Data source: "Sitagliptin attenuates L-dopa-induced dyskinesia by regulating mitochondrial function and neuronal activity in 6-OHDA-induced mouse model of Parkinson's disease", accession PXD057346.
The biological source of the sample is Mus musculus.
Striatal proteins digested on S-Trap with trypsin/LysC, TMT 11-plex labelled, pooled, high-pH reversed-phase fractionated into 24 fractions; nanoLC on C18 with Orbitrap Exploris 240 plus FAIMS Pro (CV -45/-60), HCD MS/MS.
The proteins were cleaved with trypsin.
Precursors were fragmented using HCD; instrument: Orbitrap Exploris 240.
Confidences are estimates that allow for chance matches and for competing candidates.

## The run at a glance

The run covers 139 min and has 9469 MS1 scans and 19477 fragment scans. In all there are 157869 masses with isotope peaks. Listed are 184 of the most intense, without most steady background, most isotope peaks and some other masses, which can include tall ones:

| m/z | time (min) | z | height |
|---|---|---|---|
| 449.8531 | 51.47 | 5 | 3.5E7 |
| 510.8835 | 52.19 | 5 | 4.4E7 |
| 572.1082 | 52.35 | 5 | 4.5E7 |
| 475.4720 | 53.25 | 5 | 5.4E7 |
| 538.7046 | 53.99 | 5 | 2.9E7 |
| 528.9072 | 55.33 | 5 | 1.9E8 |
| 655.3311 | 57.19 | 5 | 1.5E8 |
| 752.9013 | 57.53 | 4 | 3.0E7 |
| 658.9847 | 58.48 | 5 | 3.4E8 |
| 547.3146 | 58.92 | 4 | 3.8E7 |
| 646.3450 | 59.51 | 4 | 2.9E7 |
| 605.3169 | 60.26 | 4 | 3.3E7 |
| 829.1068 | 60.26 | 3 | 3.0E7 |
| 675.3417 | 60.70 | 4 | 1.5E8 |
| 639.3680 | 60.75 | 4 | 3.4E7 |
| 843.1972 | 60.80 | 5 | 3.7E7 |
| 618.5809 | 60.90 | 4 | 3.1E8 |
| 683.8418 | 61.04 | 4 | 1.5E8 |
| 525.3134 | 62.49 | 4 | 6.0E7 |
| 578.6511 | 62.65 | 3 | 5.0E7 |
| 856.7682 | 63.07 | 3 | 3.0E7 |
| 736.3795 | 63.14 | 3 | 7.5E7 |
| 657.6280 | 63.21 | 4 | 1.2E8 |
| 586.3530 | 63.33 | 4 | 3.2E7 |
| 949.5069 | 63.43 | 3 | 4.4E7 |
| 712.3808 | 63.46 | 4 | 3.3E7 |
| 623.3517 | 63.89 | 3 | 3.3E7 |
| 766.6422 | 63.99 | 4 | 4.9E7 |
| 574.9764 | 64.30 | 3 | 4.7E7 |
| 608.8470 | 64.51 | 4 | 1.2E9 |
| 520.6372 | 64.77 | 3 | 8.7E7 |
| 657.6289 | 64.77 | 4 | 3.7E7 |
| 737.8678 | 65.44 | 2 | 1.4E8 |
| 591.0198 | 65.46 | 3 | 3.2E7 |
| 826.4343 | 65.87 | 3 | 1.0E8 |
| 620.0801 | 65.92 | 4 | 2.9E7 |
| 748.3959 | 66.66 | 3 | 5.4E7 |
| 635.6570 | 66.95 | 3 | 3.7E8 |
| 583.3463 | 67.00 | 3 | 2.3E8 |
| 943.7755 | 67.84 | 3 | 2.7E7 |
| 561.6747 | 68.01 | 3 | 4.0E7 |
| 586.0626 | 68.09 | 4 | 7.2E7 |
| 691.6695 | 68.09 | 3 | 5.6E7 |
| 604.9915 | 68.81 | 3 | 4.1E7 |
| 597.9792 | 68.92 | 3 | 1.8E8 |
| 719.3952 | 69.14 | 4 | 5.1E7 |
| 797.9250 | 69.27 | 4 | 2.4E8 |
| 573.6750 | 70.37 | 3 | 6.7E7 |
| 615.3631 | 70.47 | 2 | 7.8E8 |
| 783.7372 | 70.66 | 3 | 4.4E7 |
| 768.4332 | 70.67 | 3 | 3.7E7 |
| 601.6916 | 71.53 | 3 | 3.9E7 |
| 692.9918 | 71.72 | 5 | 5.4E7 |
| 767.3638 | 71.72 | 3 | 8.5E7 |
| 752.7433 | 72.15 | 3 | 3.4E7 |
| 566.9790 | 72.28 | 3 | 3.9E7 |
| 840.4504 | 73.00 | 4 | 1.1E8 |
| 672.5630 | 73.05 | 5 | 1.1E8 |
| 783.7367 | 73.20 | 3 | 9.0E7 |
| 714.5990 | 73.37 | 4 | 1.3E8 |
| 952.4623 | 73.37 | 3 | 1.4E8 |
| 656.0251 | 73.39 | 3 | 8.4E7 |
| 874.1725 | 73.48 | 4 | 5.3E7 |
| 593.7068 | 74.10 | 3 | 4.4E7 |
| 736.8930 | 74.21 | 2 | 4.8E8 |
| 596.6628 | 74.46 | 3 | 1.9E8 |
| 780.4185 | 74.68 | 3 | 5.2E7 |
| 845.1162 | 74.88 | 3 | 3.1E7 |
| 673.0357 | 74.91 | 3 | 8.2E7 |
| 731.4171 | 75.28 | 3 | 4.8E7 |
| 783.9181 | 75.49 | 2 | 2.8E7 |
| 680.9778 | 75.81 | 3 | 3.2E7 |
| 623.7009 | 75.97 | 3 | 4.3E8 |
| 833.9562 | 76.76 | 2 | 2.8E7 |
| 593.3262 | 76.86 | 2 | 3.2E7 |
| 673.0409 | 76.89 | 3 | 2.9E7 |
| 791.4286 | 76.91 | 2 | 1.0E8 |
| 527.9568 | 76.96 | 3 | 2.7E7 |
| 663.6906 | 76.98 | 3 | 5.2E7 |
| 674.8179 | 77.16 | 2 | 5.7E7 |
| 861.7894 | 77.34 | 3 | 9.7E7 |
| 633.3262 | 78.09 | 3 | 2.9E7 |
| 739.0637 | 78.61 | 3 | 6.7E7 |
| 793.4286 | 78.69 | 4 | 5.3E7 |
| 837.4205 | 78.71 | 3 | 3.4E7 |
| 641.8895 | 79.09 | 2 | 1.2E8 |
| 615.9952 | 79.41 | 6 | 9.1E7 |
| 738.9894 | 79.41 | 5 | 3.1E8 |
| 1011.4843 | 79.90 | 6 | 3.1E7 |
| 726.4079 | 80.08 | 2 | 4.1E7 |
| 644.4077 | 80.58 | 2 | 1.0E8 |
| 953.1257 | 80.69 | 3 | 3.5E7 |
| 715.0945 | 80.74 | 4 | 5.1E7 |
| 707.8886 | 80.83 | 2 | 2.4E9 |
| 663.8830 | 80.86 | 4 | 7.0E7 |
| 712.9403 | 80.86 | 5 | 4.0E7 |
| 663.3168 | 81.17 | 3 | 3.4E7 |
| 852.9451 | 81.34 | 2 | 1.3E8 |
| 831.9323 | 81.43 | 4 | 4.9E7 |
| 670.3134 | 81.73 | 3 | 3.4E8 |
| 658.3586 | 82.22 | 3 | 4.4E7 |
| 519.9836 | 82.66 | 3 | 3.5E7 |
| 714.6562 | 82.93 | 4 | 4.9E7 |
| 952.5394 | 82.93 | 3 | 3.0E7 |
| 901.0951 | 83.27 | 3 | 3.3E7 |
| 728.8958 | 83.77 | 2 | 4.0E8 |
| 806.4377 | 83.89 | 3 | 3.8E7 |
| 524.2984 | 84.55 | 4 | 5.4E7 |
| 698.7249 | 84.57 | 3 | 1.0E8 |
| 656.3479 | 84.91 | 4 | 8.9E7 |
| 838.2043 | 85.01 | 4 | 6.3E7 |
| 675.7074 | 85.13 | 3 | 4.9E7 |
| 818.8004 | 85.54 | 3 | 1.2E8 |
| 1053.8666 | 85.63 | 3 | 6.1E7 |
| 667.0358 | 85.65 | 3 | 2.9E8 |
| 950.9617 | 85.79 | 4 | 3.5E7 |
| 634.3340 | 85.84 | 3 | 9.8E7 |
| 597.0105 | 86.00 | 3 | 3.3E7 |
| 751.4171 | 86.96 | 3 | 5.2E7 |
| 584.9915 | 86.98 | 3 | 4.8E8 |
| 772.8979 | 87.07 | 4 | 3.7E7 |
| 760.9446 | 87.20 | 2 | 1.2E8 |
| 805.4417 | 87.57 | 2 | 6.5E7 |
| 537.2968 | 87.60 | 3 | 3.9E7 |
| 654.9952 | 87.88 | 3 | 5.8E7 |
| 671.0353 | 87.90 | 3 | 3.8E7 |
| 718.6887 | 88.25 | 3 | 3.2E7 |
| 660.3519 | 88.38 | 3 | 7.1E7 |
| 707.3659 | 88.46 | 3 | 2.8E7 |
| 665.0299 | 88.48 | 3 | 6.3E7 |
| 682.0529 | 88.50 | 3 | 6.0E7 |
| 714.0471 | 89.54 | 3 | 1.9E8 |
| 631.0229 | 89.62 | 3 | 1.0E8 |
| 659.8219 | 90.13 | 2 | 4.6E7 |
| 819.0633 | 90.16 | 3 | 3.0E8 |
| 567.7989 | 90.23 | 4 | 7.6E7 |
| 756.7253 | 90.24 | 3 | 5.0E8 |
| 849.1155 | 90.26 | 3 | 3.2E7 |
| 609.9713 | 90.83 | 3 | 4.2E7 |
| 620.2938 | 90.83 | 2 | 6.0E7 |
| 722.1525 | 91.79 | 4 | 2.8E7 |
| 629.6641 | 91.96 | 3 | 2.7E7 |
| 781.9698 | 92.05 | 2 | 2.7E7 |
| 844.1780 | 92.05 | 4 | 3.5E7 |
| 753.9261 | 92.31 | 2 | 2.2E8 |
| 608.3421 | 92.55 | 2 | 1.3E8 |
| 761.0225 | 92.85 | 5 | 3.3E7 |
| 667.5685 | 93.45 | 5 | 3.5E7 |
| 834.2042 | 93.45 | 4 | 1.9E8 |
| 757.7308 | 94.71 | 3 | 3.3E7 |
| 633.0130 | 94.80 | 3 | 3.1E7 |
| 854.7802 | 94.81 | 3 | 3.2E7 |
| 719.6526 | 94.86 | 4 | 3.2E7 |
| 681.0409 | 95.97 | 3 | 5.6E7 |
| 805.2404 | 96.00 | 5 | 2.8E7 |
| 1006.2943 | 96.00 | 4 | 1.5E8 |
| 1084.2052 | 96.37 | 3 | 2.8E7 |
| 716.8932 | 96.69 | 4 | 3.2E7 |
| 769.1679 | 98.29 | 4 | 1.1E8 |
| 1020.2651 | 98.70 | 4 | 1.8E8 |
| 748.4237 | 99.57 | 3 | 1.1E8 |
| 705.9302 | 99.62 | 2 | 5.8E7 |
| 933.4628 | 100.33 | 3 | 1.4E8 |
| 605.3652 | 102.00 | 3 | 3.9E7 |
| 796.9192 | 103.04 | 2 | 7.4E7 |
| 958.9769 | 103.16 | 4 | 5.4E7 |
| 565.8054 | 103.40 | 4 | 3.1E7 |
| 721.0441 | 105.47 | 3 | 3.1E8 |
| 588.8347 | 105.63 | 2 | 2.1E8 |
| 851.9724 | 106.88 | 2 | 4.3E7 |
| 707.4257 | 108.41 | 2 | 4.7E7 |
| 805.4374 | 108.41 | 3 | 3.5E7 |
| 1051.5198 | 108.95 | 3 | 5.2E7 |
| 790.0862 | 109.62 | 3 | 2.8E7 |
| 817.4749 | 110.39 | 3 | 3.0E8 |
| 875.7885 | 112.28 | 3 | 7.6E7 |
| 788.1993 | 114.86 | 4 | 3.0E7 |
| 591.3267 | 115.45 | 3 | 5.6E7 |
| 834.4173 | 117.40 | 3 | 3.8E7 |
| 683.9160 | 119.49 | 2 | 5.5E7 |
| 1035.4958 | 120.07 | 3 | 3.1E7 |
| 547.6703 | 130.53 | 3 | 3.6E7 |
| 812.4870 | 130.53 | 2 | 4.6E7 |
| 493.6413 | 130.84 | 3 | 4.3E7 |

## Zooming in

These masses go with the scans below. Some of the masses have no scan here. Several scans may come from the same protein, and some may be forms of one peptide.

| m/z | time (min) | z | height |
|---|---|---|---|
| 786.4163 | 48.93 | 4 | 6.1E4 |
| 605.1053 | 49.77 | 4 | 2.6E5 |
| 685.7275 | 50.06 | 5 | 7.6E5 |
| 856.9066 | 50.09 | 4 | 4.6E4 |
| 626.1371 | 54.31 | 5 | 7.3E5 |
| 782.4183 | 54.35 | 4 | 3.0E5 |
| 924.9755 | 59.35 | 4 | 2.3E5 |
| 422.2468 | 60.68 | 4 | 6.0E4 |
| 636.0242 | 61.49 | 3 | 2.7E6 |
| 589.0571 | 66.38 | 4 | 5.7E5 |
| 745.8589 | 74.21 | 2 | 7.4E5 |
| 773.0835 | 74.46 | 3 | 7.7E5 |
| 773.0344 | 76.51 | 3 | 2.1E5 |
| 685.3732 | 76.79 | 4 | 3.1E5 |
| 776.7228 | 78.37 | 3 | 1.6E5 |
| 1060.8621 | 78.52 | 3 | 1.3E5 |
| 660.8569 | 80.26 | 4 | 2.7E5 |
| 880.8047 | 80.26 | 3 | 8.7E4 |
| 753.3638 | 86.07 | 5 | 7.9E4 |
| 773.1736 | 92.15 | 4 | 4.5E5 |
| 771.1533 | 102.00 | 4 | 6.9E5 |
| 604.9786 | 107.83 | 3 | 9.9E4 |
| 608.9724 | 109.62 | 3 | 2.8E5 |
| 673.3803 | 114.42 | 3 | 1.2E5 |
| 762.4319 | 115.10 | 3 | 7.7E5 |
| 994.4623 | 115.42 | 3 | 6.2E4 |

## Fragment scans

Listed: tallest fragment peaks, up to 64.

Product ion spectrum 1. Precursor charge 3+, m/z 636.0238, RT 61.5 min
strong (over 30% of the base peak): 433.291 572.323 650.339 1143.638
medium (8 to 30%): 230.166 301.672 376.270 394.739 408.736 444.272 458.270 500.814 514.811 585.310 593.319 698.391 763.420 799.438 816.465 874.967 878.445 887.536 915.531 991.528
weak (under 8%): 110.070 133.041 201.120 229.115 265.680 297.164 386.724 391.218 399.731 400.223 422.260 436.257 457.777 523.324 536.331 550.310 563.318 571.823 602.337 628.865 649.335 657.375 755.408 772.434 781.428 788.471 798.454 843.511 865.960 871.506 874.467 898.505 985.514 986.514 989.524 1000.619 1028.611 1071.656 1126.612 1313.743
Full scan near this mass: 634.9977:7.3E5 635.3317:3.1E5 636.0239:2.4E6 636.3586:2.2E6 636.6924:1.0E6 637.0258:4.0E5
Candidates, best first:
1) [TMT6plex]-TRDITVLDLGC[Carbamidomethyl]GK[TMT6plex]	near certain, 99%
From: mRNA cap guanine-N(7) methyltransferase (Rnmt, Q9D0L8)
Explained peaks:
mz,ion
376.270,y1
433.291,y2
593.319,y3
297.164,y3++
650.339,y4
763.420,y5
878.445,y6
991.528,y7
602.337,b3
301.672,b3++
816.465,b5
408.736,b5++
915.531,b6
458.270,b6++
1028.611,b7
514.811,b7++
1143.638,b8
572.323,b8++
628.865,b9++
1313.743,b10
657.375,b10++
585.310,b3-NH3
698.391,b4-NH3
798.454,b5-H2O
799.438,b5-NH3
399.731,b5-H2O++
400.223,b5-NH3++
898.505,b6-NH3
1126.612,b8-NH3
563.318,b8-H2O++
788.471,a5
887.536,a6
1000.619,a7
201.120,int(TV)
229.115,int(DI)
133.041,C(cam) immonium
230.166,tag ion

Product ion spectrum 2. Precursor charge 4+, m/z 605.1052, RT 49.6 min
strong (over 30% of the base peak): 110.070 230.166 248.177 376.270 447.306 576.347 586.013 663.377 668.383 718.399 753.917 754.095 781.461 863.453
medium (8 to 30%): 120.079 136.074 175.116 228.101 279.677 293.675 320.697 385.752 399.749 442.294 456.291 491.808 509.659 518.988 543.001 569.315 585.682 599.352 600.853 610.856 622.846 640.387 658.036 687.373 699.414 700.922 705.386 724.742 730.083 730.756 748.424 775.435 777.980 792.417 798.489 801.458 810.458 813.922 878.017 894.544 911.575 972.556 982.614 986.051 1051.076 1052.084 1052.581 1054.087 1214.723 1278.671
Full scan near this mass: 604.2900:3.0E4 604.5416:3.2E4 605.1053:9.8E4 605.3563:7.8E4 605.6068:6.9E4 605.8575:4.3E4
Candidates, best first:
1) [TMT6plex]-AREVLLASQK[TMT6plex]AESEAK[TMT6plex]	near certain, 99%
From: Small ribosomal subunit protein bS16m (Mrps16, Q9CPX7)
Explained peaks:
mz,ion
376.270,y1
447.306,y2
576.347,y3
663.377,y4
792.417,y5
863.453,y6
610.856,y7++
718.399,y9++
753.917,y10++
810.458,y11++
293.675,b3++
798.489,b5
399.749,b5++
911.575,b6
456.291,b6++
982.614,b7
491.808,b7++
599.352,b9++
777.980,b10++
518.988,b10+++
878.017,b12++
585.682,b12+++
986.051,b14++
801.458,y11-H2O++
569.315,b3-NH3
668.383,b4-NH3
781.461,b5-NH3
894.544,b6-NH3
600.853,parent-NH3++++
230.166,tag ion

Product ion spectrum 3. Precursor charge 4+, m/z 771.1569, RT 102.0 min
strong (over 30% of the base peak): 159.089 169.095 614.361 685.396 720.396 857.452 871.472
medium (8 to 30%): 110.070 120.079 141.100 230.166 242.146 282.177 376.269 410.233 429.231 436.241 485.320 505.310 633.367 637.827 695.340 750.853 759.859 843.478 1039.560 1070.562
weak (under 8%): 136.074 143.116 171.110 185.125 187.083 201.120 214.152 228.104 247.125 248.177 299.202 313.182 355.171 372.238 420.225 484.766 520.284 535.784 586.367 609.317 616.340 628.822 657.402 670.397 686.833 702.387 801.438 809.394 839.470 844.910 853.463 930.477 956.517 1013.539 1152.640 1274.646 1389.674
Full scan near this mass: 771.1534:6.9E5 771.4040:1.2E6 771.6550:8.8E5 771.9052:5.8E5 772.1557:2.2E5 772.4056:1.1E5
Candidates, best first:
1) [TMT6plex]-AALEAWPALQIAVEN[Deamidated]GFGGVHSQEK[TMT6plex]	near certain, 99%
From: Pre-rRNA-processing protein TSR2 homolog (Tsr2, H7BWY8)
Explained peaks:
mz,ion
376.269,y1
505.310,y2
633.367,y3
720.396,y4
857.452,y5
429.231,y5++
956.517,y6
1013.539,y7
1070.562,y8
535.784,y8++
609.317,y9++
1274.646,y10
637.827,y10++
1389.674,y11
695.340,y11++
759.859,y12++
809.394,y13++
844.910,y14++
372.238,b2
485.320,b3
614.361,b4
685.396,b5
871.472,b6
1039.560,b8
1152.640,b9
616.340,y3-NH3
702.387,y4-H2O
420.225,y5-H2O++
628.822,y10-H2O++
686.833,y11-NH3++
750.853,y12-H2O++
853.463,b6-H2O
586.367,a4
657.402,a5
843.478,a6
141.100,int(PA-CO)
143.116,int(AV-CO)
169.095,int(PA)
171.110,int(AV)
185.125,int(AL)
214.152,int(LQ-CO)
242.146,int(LQ)
282.177,int(PAL)
313.182,int(ALQ)
355.171,int(AWP)
410.233,int(PALQ)
110.070,H immonium
120.079,F immonium
159.089,W immonium
230.166,tag ion

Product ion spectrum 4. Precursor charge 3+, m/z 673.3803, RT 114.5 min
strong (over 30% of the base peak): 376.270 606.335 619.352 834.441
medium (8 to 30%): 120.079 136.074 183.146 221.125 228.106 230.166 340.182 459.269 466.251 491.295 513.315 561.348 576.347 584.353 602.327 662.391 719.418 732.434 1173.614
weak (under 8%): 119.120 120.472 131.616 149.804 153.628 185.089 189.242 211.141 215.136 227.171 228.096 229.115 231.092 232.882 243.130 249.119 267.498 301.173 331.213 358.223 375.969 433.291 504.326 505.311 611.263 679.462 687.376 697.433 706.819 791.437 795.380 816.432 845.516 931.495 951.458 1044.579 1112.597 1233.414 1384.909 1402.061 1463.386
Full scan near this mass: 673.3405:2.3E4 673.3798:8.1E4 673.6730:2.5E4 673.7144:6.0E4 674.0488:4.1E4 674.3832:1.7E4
Candidates, best first:
1) [TMT6plex]-TSGGQSLAELIVQEK[TMT6plex]	very likely, 90%
From: Myosin-binding protein C, cardiac-type (Mybpc3, O70468)
Explained peaks:
mz,ion
376.270,y1
505.311,y2
732.434,y4
845.516,y5
331.213,b1
931.495,b8
1173.614,b10
230.166,tag ion

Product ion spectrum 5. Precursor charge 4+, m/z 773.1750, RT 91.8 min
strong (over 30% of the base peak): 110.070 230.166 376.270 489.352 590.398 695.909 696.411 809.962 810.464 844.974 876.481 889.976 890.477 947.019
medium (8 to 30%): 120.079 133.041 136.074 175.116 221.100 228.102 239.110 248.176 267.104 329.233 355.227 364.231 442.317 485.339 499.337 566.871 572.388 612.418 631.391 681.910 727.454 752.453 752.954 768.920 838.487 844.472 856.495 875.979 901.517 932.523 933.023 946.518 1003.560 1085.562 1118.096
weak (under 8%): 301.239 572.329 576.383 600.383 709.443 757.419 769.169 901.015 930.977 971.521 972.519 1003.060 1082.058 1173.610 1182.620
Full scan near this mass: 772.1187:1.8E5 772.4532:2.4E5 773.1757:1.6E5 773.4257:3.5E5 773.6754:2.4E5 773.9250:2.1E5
Candidates, best first:
1) [TMT6plex]-VLGLK[TMT6plex]YEEIDC[Carbamidomethyl]LINDEHTIK[TMT6plex]	near certain, 99%
From: D-glucuronyl C5-epimerase (Glce, Q9EPS3)
Explained peaks:
mz,ion
376.270,y1
489.352,y2
590.398,y3
727.454,y4
364.231,y4++
856.495,y5
971.521,y6
1085.562,y7
329.233,b1
442.317,b2
499.337,b3
612.418,b4
485.339,b5++
566.871,b6++
631.391,b7++
695.909,b8++
752.453,b9++
809.962,b10++
889.976,b11++
946.518,b12++
1003.060,b13++
572.388,y3-H2O
709.443,y4-H2O
355.227,y4-H2O++
838.487,y5-H2O
1173.610,b16-NH3++
301.239,a1
768.920,parent-NH3++++
221.100,int(HT-H2O)
239.110,int(HT)
267.104,int(EH)
110.070,H immonium
133.041,C(cam) immonium
136.074,Y immonium
230.166,tag ion
696.411,b8++ isotope
752.954,b9++ isotope
769.169,parent-NH3++++ isotope
810.464,b10++ isotope
890.477,b11++ isotope
972.519,y6 isotope
1003.560,b13++ isotope

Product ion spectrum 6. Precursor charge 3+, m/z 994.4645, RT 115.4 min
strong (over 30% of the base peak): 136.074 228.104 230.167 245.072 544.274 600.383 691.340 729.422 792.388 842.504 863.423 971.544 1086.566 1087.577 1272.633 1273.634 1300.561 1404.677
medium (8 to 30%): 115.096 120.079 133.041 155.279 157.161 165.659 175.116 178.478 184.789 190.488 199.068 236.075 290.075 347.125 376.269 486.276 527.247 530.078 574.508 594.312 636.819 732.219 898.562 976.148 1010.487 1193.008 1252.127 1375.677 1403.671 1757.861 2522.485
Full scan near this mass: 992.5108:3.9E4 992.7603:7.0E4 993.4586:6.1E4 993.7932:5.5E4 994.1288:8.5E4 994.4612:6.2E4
Candidates, best first:
1) [TMT6plex]-LSGLELEDEGMYIC[Carbamidomethyl]EFATFPTGNR via the M+3 peak	near certain, 99%
From: Nectin-1 (Nectin1, Q9JKF6)
Explained peaks:
mz,ion
175.116,y1
544.274,y5
691.340,y6
792.388,y7
863.423,y8
1010.487,y9
600.383,b4
729.422,b5
842.504,b6
971.544,b7
1086.566,b8
1272.633,b10
1403.671,b11
527.247,y5-NH3
1375.677,a11
245.072,int(ED)
290.075,int(C[Carbamidomethyl]E)
120.079,F immonium
133.041,C(cam) immonium
136.074,Y immonium
230.167,tag ion
1087.577,b8 isotope
1273.634,b10 isotope
1404.677,b11 isotope

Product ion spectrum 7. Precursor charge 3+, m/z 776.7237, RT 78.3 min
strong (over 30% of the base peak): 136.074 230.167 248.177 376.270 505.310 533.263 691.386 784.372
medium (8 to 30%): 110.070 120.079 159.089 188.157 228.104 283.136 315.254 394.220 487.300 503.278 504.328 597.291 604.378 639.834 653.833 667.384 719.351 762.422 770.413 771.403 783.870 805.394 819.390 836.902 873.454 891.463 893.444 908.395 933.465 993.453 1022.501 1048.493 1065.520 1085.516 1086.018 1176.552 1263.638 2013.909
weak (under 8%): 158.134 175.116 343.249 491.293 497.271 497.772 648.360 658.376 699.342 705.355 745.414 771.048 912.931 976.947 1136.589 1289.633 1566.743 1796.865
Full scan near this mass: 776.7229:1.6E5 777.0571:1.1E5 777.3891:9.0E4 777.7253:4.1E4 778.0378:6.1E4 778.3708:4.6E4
Candidates, best first:
1) [TMT6plex]-IC[Carbamidomethyl]QRYDQLMEAWEK[TMT6plex]	near certain, 99%
From: Nuclear receptor corepressor 1 (Ncor1, Q60974)
Explained peaks:
mz,ion
376.270,y1
505.310,y2
691.386,y3
762.422,y4
891.463,y5
1022.501,y6
1263.638,y8
993.453,y13++
343.249,b1
503.278,b2
394.220,b4++
1065.520,b6
533.263,b6++
597.291,b7++
653.833,b8++
719.351,b9++
1566.743,b10
783.870,b10++
819.390,b11++
976.947,b13++
487.300,y2-H2O
873.454,y5-H2O
770.413,b4-NH3
933.465,b5-NH3
1048.493,b6-NH3
1176.552,b7-NH3
1289.633,b8-NH3
315.254,a1
771.048,parent-NH3+++
136.074,Y immonium
159.089,W immonium
230.167,tag ion
784.372,b10++ isotope

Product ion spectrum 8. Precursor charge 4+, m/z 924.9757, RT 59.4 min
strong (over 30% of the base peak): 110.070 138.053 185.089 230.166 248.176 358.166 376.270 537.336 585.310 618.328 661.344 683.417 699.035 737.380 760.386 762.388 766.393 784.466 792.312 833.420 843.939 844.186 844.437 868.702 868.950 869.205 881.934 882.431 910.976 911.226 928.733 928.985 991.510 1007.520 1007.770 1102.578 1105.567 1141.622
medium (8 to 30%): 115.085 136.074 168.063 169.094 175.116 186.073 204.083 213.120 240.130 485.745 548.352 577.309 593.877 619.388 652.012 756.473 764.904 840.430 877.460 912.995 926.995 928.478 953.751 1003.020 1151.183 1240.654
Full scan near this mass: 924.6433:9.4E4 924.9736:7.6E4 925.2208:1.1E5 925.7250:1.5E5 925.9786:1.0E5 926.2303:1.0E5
Candidates, best first:
1) [TMT6plex]-AFEGQAHSGK[TMT6plex]GPAGVELN[Deamidated]SMQPVK[TMT6plex]ETPGNA	very likely, 85%
From: Solute carrier family 2, facilitated glucose transporter member 3 (Slc2a3, P32037)
Explained peaks:
mz,ion
358.166,y4
1141.622,y9
577.309,b3
762.388,b5
833.420,b6
485.745,b7++
764.904,b11++
877.460,b14++
585.310,b14+++
926.995,b15++
618.328,b15+++
991.510,b16++
661.344,b16+++
699.035,b17+++
1105.567,b18++
737.380,b18+++
766.393,b19+++
928.478,y7-NH3
840.430,b13-NH3++
868.950,b14-NH3++
683.417,int(PVK[TMT6plex]E)
784.466,int(PVK[TMT6plex]ET)
110.070,H immonium
230.166,tag ion

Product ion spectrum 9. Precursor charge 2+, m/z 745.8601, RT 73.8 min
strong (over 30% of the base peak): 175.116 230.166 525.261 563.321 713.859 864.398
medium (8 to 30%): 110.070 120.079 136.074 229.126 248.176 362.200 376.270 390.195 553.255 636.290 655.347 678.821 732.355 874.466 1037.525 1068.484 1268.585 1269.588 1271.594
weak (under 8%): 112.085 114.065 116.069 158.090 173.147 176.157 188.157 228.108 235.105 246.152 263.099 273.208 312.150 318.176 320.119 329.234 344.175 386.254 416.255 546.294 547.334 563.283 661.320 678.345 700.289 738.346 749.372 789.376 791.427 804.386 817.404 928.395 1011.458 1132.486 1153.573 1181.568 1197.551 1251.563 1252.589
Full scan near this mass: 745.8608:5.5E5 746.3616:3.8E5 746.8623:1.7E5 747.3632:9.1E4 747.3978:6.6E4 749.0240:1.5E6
Candidates, best first:
1) [TMT6plex]-C[Carbamidomethyl]YM[Oxidation]LDFGLAR	near certain, 99%
From: Tau-tubulin kinase 1 (Ttbk1, Q6PCN3)
Explained peaks:
mz,ion
175.116,y1
246.152,y2
416.255,y4
563.321,y5
678.345,y6
791.427,y7
390.195,b1
553.255,b2
700.289,b3
928.395,b5
1132.486,b7
158.090,y1-NH3
229.126,y2-NH3
546.294,y5-NH3
661.320,y6-NH3
874.466,y8-CH4SO
1037.525,y9-CH4SO
636.290,b3-CH4SO
749.372,b4-CH4SO
864.398,b5-CH4SO
1011.458,b6-CH4SO
1068.484,b7-CH4SO
1181.568,b8-CH4SO
362.200,a1
525.261,a2
713.859,parent-CH4SO++
318.176,int(FGL)
320.119,int(DFG)
112.085,R-NH3 immonium
120.079,F immonium
136.074,Y immonium
230.166,tag ion

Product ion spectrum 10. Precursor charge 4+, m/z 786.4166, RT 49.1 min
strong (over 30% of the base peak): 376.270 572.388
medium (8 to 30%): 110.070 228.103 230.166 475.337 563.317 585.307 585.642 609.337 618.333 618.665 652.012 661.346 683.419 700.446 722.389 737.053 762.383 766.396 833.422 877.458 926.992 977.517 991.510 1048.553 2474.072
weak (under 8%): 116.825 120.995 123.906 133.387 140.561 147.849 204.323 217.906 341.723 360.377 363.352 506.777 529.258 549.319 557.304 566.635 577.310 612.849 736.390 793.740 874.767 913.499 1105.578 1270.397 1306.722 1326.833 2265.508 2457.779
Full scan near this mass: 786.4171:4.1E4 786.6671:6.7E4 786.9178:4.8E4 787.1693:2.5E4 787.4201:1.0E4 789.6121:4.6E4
Against scan 8, the neutral mass is about 554.24 Da lighter. Recurring here: scan 8's b5, b6, b14++, b14+++, b15++, b15+++, b16++ and b16+++.
Candidates, best first:
1) [TMT6plex]-AFEGQAHSGK[TMT6plex]GPAGVELNSM[Oxidation]QPVK[TMT6plex]	near certain, 99%
From: Solute carrier family 2, facilitated glucose transporter member 3 (Slc2a3, P32037)
Explained peaks:
mz,ion
376.270,y1
475.337,y2
572.388,y3
700.446,y4
1048.553,y7
577.310,b3
762.383,b5
833.422,b6
529.258,b8++
736.390,b10++
877.458,b14++
585.307,b14+++
926.992,b15++
618.333,b15+++
991.510,b16++
661.346,b16+++
737.053,b18+++
683.419,y4-NH3
549.319,a3
110.070,H immonium
230.166,tag ion
585.642,b14+++ isotope
618.665,b15+++ isotope

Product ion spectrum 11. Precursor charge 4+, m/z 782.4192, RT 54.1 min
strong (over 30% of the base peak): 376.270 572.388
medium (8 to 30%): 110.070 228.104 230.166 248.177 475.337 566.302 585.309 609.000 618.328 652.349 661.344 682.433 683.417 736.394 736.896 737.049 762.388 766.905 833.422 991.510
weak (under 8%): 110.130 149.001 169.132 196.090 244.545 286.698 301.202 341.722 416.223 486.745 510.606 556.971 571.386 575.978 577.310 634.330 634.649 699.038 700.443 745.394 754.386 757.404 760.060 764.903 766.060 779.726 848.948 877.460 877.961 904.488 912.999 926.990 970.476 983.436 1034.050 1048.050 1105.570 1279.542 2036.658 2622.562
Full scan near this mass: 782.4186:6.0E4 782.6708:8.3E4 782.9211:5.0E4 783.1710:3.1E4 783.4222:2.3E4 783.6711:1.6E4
Relative to scan 10, this peptide measures about 15.99 Da lighter. Recurring here: that scan's b15+++, b16++, b16+++, b18+++, y1, y2, y3 and y4.
Candidates, best first:
1) [TMT6plex]-AFEGQAHSGK[TMT6plex]GPAGVELNSMQPVK[TMT6plex]	near certain, 99%
From: Solute carrier family 2, facilitated glucose transporter member 3 (Slc2a3, P32037)
Explained peaks:
mz,ion
376.270,y1
475.337,y2
572.388,y3
286.698,y3++
700.443,y4
301.202,b1
577.310,b3
634.330,b4
762.388,b5
833.422,b6
970.476,b7
736.394,b10++
764.903,b11++
848.948,b13++
566.302,b13+++
877.460,b14++
585.309,b14+++
926.990,b15++
618.328,b15+++
991.510,b16++
661.344,b16+++
1048.050,b17++
699.038,b17+++
737.049,b18+++
766.060,b19+++
682.433,y4-H2O
683.417,y4-NH3
110.070,H immonium
230.166,tag ion
736.896,b10++ isotope
877.961,b14++ isotope

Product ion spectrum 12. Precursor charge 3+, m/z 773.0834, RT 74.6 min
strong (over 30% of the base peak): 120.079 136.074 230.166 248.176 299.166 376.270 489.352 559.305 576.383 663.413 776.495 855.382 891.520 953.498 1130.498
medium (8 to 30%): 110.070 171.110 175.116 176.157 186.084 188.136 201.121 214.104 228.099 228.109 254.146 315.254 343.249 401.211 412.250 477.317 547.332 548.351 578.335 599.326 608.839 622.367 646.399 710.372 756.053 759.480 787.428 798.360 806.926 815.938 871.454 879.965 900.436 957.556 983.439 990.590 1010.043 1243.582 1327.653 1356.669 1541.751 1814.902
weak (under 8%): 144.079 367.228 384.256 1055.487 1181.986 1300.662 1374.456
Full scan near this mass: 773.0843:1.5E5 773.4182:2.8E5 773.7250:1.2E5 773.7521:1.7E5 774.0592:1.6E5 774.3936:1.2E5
Candidates, best first:
1) LGQLFQGPGRDSAVDLSSLK[TMT6plex]	near certain, 99%
From: Protein bassoon (Bsn, O88737)
Explained peaks:
mz,ion
376.270,y1
489.352,y2
576.383,y3
663.413,y4
776.495,y5
891.520,y6
990.590,y7
787.428,y13++
815.938,y14++
879.965,y15++
953.498,y16++
1010.043,y17++
171.110,b2
299.166,b3
412.250,b4
1327.653,b13
1541.751,b15
806.926,y14-H2O++
871.454,y15-NH3++
384.256,a4
186.084,int(GQ)
201.121,int(LS)
120.079,F immonium
230.166,tag ion

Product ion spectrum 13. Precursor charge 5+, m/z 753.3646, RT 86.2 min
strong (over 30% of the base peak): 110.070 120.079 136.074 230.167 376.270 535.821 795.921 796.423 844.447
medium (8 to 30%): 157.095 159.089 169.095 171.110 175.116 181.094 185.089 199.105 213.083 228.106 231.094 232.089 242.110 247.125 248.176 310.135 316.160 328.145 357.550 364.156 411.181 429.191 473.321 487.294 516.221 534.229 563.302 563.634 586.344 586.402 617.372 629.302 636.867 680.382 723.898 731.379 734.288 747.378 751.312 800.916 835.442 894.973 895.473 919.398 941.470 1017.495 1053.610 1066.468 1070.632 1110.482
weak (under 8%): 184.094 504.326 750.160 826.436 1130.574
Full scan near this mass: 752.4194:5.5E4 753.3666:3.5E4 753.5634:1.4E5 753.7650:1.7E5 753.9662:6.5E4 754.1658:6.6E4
Candidates, best first:
1) SGSEYNLPAFMSLYSPTETPSGSSTTPSSGRPLK[TMT6plex]	very likely, 90%
From: Protein bassoon (Bsn, O88737)
Explained peaks:
mz,ion
376.270,y1
586.402,y3
487.294,y7++
1070.632,y8
535.821,y8++
357.550,y8+++
586.344,y9++
636.867,y10++
680.382,y11++
723.898,y12++
795.921,y14++
844.447,y15++
563.302,y15+++
894.973,y16++
232.089,b3
751.312,b7
919.398,b9
1066.468,b10
1053.610,y8-NH3
835.442,y15-H2O++
734.288,b7-NH3
157.095,int(SP-CO)
169.095,int(PA)
171.110,int(PT-CO)
181.094,int(PT-H2O)
185.089,int(SP)
199.105,int(PT)
213.083,int(TE-H2O)
231.094,int(TE)
242.110,int(PSG)
310.135,int(PTE-H2O)
316.160,int(PAF)
328.145,int(PTE)
429.191,int(PTET)
534.229,int(PAFMS)
120.079,F immonium
136.074,Y immonium
230.167,tag ion
563.634,y15+++ isotope
796.423,y14++ isotope
895.473,y16++ isotope

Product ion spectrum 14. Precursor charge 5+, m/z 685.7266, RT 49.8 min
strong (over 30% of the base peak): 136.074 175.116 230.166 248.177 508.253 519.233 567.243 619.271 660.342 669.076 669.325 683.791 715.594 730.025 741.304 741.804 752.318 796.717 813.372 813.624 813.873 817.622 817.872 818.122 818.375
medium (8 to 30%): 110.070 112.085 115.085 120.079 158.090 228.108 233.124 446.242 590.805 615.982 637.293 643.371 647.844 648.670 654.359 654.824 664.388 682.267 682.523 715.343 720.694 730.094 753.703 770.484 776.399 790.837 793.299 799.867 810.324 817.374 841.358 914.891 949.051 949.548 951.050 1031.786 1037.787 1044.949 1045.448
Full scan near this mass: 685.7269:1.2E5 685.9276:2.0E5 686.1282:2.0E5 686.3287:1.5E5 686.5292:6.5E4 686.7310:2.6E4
Candidates, best first:
1) [TMT6plex]-YDEDAK[TMT6plex]RPYFTVDEAEARQDGYGDR	near certain, 99%
From: Nectin-1 (Nectin1, Q9JKF6)
Explained peaks:
mz,ion
175.116,y1
567.243,y5
682.267,y6
810.324,y7
519.233,y9++
619.271,y11++
683.791,y12++
741.304,y13++
790.837,y14++
841.358,y15++
914.891,y16++
1044.949,y18++
508.253,b2
637.293,b3
752.318,b4
590.805,b6++
446.242,b7+++
648.670,b12+++
730.025,b14+++
753.703,b15+++
796.717,b16+++
158.090,y1-NH3
793.299,y7-NH3
660.342,b7-NH3++
112.085,R-NH3 immonium
120.079,F immonium
136.074,Y immonium
230.166,tag ion
741.804,y13++ isotope
1045.448,y18++ isotope

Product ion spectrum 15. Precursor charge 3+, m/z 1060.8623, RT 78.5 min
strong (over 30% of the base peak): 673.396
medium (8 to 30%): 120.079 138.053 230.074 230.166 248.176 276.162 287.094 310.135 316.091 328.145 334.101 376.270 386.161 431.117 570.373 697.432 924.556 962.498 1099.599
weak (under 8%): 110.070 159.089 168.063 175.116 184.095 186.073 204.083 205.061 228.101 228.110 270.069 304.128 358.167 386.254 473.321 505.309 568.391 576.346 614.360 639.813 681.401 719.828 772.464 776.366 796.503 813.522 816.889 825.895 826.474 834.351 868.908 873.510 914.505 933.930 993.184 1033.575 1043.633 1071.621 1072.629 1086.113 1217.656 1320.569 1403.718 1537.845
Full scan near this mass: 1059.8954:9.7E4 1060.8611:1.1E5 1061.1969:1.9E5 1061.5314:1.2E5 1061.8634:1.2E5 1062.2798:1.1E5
Candidates, best first:
1) NDGVM[Oxidation]GEYEPK[TMT6plex]IEVQFPETVPAEK[TMT6plex]	very likely, 85%
From: Contactin-4 (Cntn4, Q69Z26)
Explained peaks:
mz,ion
376.270,y1
505.309,y2
576.346,y3
673.396,y4
772.464,y5
873.510,y6
1099.599,y8
230.074,b2
287.094,b3
386.161,b4
270.069,b3-NH3
358.167,a4
304.128,int(GVM[Oxidation])
310.135,int(PET-H2O)
316.091,int(M[Oxidation]GE-H2O)
328.145,int(PET)
334.101,int(M[Oxidation]GE)
568.391,int(PK[TMT6plex]I)
697.432,int(EPK[TMT6plex]I)
796.503,int(PK[TMT6plex]IEV)
924.556,int(PK[TMT6plex]IEVQ)
120.079,F immonium
230.166,tag ion

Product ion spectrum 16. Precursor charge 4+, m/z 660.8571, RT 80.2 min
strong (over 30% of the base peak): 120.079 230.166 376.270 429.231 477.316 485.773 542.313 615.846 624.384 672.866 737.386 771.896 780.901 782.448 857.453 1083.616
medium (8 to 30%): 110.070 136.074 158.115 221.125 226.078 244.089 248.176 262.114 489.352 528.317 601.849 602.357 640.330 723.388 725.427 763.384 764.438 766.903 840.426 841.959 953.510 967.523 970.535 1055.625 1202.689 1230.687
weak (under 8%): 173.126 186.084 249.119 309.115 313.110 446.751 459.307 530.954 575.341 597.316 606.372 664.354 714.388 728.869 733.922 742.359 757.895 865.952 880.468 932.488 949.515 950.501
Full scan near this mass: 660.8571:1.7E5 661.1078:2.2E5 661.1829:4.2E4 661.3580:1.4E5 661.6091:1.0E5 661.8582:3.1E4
Candidates, best first:
1) [TMT6plex]-IRNEDLIFNESLGQGTFTK[TMT6plex]	near certain, 99%
From: Tyrosine-protein kinase JAK2 (Jak2, Q62120)
Explained peaks:
mz,ion
376.270,y1
477.316,y2
624.384,y3
725.427,y4
782.448,y5
967.523,y7
857.453,b5
429.231,b5++
970.535,b6
485.773,b6++
1083.616,b7
542.313,b7++
1230.687,b8
615.846,b8++
672.866,b9++
737.386,b10++
780.901,b11++
865.952,b13++
459.307,y2-H2O
606.372,y3-H2O
764.438,y5-H2O
446.751,y6-H2O++
949.515,y7-H2O
950.501,y7-NH3
640.330,y10-NH3++
840.426,b5-NH3
953.510,b6-NH3
664.354,b9-NH3++
728.869,b10-NH3++
771.896,b11-H2O++
1055.625,a7
1202.689,a8
186.084,int(GQ)
221.125,int(TF-CO)
226.078,int(NE-H2O)
244.089,int(NE)
249.119,int(TF)
262.114,int(FN)
120.079,F immonium
230.166,tag ion

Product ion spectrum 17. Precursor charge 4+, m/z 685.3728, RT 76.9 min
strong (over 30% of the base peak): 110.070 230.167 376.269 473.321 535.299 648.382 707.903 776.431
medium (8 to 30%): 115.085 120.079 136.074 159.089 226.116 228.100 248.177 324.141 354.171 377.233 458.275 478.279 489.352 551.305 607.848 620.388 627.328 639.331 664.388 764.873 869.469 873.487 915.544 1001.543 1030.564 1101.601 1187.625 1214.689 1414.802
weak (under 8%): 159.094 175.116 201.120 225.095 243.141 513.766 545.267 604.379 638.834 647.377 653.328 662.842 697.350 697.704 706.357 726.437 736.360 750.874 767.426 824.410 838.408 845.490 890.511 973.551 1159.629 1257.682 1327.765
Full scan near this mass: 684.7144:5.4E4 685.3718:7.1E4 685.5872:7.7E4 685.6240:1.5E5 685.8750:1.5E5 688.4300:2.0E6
Candidates, best first:
1) [TMT6plex]-FTGLPQQWHSLLADTANRPK[TMT6plex]	near certain, 99%
From: Serine/threonine-protein kinase PAK 5 (Pak5, Q8C015)
Explained peaks:
mz,ion
376.269,y1
473.321,y2
915.544,y6
458.275,y6++
1030.564,y7
1101.601,y8
551.305,y8++
1214.689,y9
607.848,y9++
1327.765,y10
664.388,y10++
1414.802,y11
707.903,y11++
776.431,y12++
869.469,y13++
697.704,y16+++
377.233,b1
478.279,b2
535.299,b3
648.382,b4
873.487,b6
1001.543,b7
1187.625,b8
662.842,b9++
706.357,b10++
726.437,y4-NH3
767.426,y12-H2O++
697.350,b10-H2O++
620.388,a4
845.490,a6
973.551,a7
1159.629,a8
201.120,int(SL)
225.095,int(HS)
226.116,int(PQ)
324.141,int(WH)
354.171,int(PQQ)
110.070,H immonium
120.079,F immonium
159.089,W immonium
230.167,tag ion

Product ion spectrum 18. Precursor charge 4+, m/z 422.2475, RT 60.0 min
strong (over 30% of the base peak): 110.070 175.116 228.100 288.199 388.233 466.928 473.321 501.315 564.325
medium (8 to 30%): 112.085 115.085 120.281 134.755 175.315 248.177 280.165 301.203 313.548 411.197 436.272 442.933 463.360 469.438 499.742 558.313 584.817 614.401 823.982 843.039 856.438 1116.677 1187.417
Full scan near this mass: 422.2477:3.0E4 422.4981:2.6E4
Candidates, best first:
1) [TMT6plex]-ASLLRELDRDLR	near certain, 99%
From: Protein bassoon (Bsn, O88737)
Explained peaks:
mz,ion
175.116,y1
288.199,y2
280.165,y4++
301.203,b1
388.233,b2
501.315,b3
614.401,b4
564.325,b8++
466.928,b10+++
584.817,y9-NH3++
473.321,a3
112.085,R-NH3 immonium

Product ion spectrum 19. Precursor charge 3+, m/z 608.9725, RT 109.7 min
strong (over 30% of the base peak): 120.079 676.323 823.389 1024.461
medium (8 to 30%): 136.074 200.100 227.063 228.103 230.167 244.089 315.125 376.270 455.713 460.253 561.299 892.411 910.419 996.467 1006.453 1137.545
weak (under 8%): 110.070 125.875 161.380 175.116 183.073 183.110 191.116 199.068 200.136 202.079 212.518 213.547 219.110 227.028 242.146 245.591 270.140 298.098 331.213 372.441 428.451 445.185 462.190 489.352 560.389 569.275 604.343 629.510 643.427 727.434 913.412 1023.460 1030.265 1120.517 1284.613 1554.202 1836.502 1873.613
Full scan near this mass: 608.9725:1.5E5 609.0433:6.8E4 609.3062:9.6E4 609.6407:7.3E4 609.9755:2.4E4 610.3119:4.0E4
Candidates, best first: unidentified

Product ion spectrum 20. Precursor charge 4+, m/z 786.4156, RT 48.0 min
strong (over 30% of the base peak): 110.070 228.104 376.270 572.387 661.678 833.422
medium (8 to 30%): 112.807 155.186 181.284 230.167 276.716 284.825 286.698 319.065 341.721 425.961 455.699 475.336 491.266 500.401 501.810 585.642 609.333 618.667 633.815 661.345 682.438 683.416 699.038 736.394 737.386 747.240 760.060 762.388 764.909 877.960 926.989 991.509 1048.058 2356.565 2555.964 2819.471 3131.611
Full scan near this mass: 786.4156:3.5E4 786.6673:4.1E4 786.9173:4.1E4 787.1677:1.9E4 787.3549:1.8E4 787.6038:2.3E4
Same precursor as scan 10. Recurring here: that scan's b6, b10++, b15++, b16++, b16+++, y1, y2 and y3.
Candidates, best first:
1) [TMT6plex]-AFEGQAHSGK[TMT6plex]GPAGVELNSM[Oxidation]QPVK[TMT6plex]	very likely, 90%
From: Solute carrier family 2, facilitated glucose transporter member 3 (Slc2a3, P32037)
Explained peaks:
mz,ion
376.270,y1
475.336,y2
572.387,y3
286.698,y3++
762.388,b5
833.422,b6
736.394,b10++
491.266,b10+++
764.909,b11++
926.989,b15++
991.509,b16++
661.345,b16+++
1048.058,b17++
699.038,b17+++
682.438,y4-H2O
683.416,y4-NH3
110.070,H immonium
230.167,tag ion
661.678,b16+++ isotope

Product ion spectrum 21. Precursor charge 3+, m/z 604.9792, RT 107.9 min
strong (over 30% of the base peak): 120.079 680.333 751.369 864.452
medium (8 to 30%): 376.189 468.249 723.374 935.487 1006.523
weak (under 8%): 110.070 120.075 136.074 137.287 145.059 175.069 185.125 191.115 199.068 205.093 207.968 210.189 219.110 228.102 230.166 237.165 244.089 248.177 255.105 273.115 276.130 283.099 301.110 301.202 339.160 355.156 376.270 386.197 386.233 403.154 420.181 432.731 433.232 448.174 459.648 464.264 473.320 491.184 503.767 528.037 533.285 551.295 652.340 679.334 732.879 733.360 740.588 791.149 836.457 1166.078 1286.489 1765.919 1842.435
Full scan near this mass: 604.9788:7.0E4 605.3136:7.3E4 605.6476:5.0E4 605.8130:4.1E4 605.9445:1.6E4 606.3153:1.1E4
Candidates, best first: unassigned

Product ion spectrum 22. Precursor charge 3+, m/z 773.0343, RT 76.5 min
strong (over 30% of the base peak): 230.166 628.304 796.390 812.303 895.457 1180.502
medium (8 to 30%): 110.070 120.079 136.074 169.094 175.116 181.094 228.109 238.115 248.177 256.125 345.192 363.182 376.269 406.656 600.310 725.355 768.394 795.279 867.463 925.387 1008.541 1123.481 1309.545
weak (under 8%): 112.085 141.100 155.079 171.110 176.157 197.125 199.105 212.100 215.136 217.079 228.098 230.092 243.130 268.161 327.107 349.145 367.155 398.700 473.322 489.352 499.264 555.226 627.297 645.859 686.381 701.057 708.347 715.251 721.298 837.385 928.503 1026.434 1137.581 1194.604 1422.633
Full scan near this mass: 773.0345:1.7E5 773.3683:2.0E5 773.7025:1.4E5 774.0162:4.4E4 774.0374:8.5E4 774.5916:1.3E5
Candidates, best first:
1) [TMT6plex]-DPGEPAVLEGPTLPC[Carbamidomethyl]C[Carbamidomethyl]YGR	near certain, 99%
From: Protein bassoon (Bsn, O88737)
Explained peaks:
mz,ion
175.116,y1
555.226,y4
715.251,y5
812.303,y6
406.656,y6++
925.387,y7
1026.434,y8
1123.481,y9
1180.502,y10
1309.545,y11
1422.633,y12
345.192,b1
499.264,b3
628.304,b4
725.355,b5
796.390,b6
895.457,b7
1008.541,b8
1137.581,b9
1194.604,b10
795.279,y6-NH3
600.310,a4
768.394,a6
867.463,a7
141.100,int(PA-CO)
155.079,int(PG)
169.094,int(PA)
171.110,int(AV)
181.094,int(PT-H2O)
197.125,int(TL-H2O)
199.105,int(PT)
215.136,int(TL)
238.115,int(GPT-H2O)
243.130,int(LE)
256.125,int(GPT)
268.161,int(PAV)
112.085,R-NH3 immonium
136.074,Y immonium
230.166,tag ion

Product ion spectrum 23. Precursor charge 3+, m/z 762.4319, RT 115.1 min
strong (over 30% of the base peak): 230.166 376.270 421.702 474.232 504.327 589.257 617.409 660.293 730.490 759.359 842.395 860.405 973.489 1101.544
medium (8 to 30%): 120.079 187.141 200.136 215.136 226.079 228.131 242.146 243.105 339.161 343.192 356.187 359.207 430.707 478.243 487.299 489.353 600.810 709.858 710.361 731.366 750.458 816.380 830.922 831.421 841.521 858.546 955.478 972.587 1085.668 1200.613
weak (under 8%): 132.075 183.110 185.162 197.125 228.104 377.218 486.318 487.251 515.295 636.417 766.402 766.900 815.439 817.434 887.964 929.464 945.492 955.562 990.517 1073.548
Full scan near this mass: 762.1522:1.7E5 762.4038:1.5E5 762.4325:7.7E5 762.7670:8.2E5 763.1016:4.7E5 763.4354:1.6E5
Candidates, best first:
1) [TMT6plex]-EN[Deamidated]DAVTIQVLNQLIQK[TMT6plex]	near certain, 99%
From: Vacuolar protein sorting-associated protein 35 (Vps35, Q9EQH3)
Explained peaks:
mz,ion
376.270,y1
504.327,y2
617.409,y3
730.490,y4
858.546,y5
972.587,y6
1085.668,y7
359.207,b1
474.232,b2
589.257,b3
660.293,b4
759.359,b5
860.405,b6
973.489,b7
1101.544,b8
1200.613,b9
486.318,y2-H2O
487.299,y2-NH3
841.521,y5-NH3
955.562,y6-NH3
842.395,b6-H2O
955.478,b7-H2O
731.366,a5
945.492,a7
1073.548,a8
187.141,int(TI-CO)
197.125,int(TI-H2O)
200.136,int(QV-CO)
215.136,int(TI)
228.131,int(QV)
242.146,int(IQ)
243.105,int(NQ)
343.192,int(TIQ)
356.187,int(LNQ)
230.166,tag ion

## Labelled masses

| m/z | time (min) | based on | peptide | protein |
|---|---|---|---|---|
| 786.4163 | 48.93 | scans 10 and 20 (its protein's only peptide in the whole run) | [TMT6plex]-AFEGQAHSGK[TMT6plex]GPAGVELNSM[Oxidation]QPVK[TMT6plex] | Slc2a3 (rests on one peptide) |
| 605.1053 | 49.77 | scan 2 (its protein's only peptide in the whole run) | [TMT6plex]-AREVLLASQK[TMT6plex]AESEAK[TMT6plex] | Mrps16 (rests on one peptide) |
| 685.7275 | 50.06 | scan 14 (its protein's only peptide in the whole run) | [TMT6plex]-YDEDAK[TMT6plex]RPYFTVDEAEARQDGYGDR | Nectin1 (rests on one peptide) |
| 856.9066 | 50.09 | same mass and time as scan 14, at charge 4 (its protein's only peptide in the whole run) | [TMT6plex]-YDEDAK[TMT6plex]RPYFTVDEAEARQDGYGDR | Nectin1 (rests on one peptide) |
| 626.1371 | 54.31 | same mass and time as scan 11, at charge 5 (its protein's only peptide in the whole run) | [TMT6plex]-AFEGQAHSGK[TMT6plex]GPAGVELNSMQPVK[TMT6plex] | Slc2a3 (rests on one peptide) |
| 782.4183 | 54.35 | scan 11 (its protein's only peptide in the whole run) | [TMT6plex]-AFEGQAHSGK[TMT6plex]GPAGVELNSMQPVK[TMT6plex] | Slc2a3 (rests on one peptide) |
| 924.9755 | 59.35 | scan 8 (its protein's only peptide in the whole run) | [TMT6plex]-AFEGQAHSGK[TMT6plex]GPAGVELN[Deamidated]SMQPVK[TMT6plex]ETPGNA | Slc2a3 (rests on one peptide) |
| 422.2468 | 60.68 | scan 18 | [TMT6plex]-ASLLRELDRDLR | Bsn |
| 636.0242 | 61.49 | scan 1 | [TMT6plex]-TRDITVLDLGC[Carbamidomethyl]GK[TMT6plex] | Rnmt |
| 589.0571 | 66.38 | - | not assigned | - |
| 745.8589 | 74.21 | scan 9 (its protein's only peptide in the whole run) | [TMT6plex]-C[Carbamidomethyl]YM[Oxidation]LDFGLAR | Ttbk1 (rests on one peptide) |
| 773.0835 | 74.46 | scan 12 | LGQLFQGPGRDSAVDLSSLK[TMT6plex] | Bsn |
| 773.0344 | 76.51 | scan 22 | [TMT6plex]-DPGEPAVLEGPTLPC[Carbamidomethyl]C[Carbamidomethyl]YGR | Bsn |
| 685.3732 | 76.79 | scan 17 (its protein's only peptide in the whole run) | [TMT6plex]-FTGLPQQWHSLLADTANRPK[TMT6plex] | Pak5 (rests on one peptide) |
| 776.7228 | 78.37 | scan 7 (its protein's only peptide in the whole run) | [TMT6plex]-IC[Carbamidomethyl]QRYDQLMEAWEK[TMT6plex] | Ncor1 (rests on one peptide) |
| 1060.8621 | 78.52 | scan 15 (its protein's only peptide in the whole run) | NDGVM[Oxidation]GEYEPK[TMT6plex]IEVQFPETVPAEK[TMT6plex] | Cntn4 (rests on one peptide) |
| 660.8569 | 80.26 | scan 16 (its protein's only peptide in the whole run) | [TMT6plex]-IRNEDLIFNESLGQGTFTK[TMT6plex] | Jak2 (rests on one peptide) |
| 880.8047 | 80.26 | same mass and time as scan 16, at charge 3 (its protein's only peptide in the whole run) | [TMT6plex]-IRNEDLIFNESLGQGTFTK[TMT6plex] | Jak2 (rests on one peptide) |
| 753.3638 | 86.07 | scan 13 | SGSEYNLPAFMSLYSPTETPSGSSTTPSSGRPLK[TMT6plex] | Bsn |
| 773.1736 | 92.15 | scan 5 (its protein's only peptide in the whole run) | [TMT6plex]-VLGLK[TMT6plex]YEEIDC[Carbamidomethyl]LINDEHTIK[TMT6plex] | Glce (rests on one peptide) |
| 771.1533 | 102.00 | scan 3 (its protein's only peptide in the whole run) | [TMT6plex]-AALEAWPALQIAVEN[Deamidated]GFGGVHSQEK[TMT6plex] | Tsr2 (rests on one peptide) |
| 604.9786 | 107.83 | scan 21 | not assigned | - |
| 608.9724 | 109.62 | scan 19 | not assigned | - |
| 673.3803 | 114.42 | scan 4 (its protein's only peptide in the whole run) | [TMT6plex]-TSGGQSLAELIVQEK[TMT6plex] | Mybpc3 (rests on one peptide) |
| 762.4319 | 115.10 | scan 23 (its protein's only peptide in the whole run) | [TMT6plex]-EN[Deamidated]DAVTIQVLNQLIQK[TMT6plex] | Vps35 (rests on one peptide) |
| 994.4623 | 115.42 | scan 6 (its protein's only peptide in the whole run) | [TMT6plex]-LSGLELEDEGMYIC[Carbamidomethyl]EFATFPTGNR via the M+3 peak | Nectin1 (rests on one peptide) |

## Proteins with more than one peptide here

- Scans 6 and 14: 2 peptides of Nectin-1 (Nectin1, Q9JKF6). These scans cover residues 111-134 and 458-482 of its 515 residues.
- Scans 8, 10, 11 and 20: 2 peptides of Solute carrier family 2, facilitated glucose transporter member 3 (Slc2a3, P32037). These scans cover residues 464-493 of its 493 residues.
- Scans 12, 13, 18 and 22: 4 peptides of Protein bassoon (Bsn, O88737). These scans cover residues 1159-1192, 2006-2025, 2947-2958 and 3278-3296 of its 3942 residues.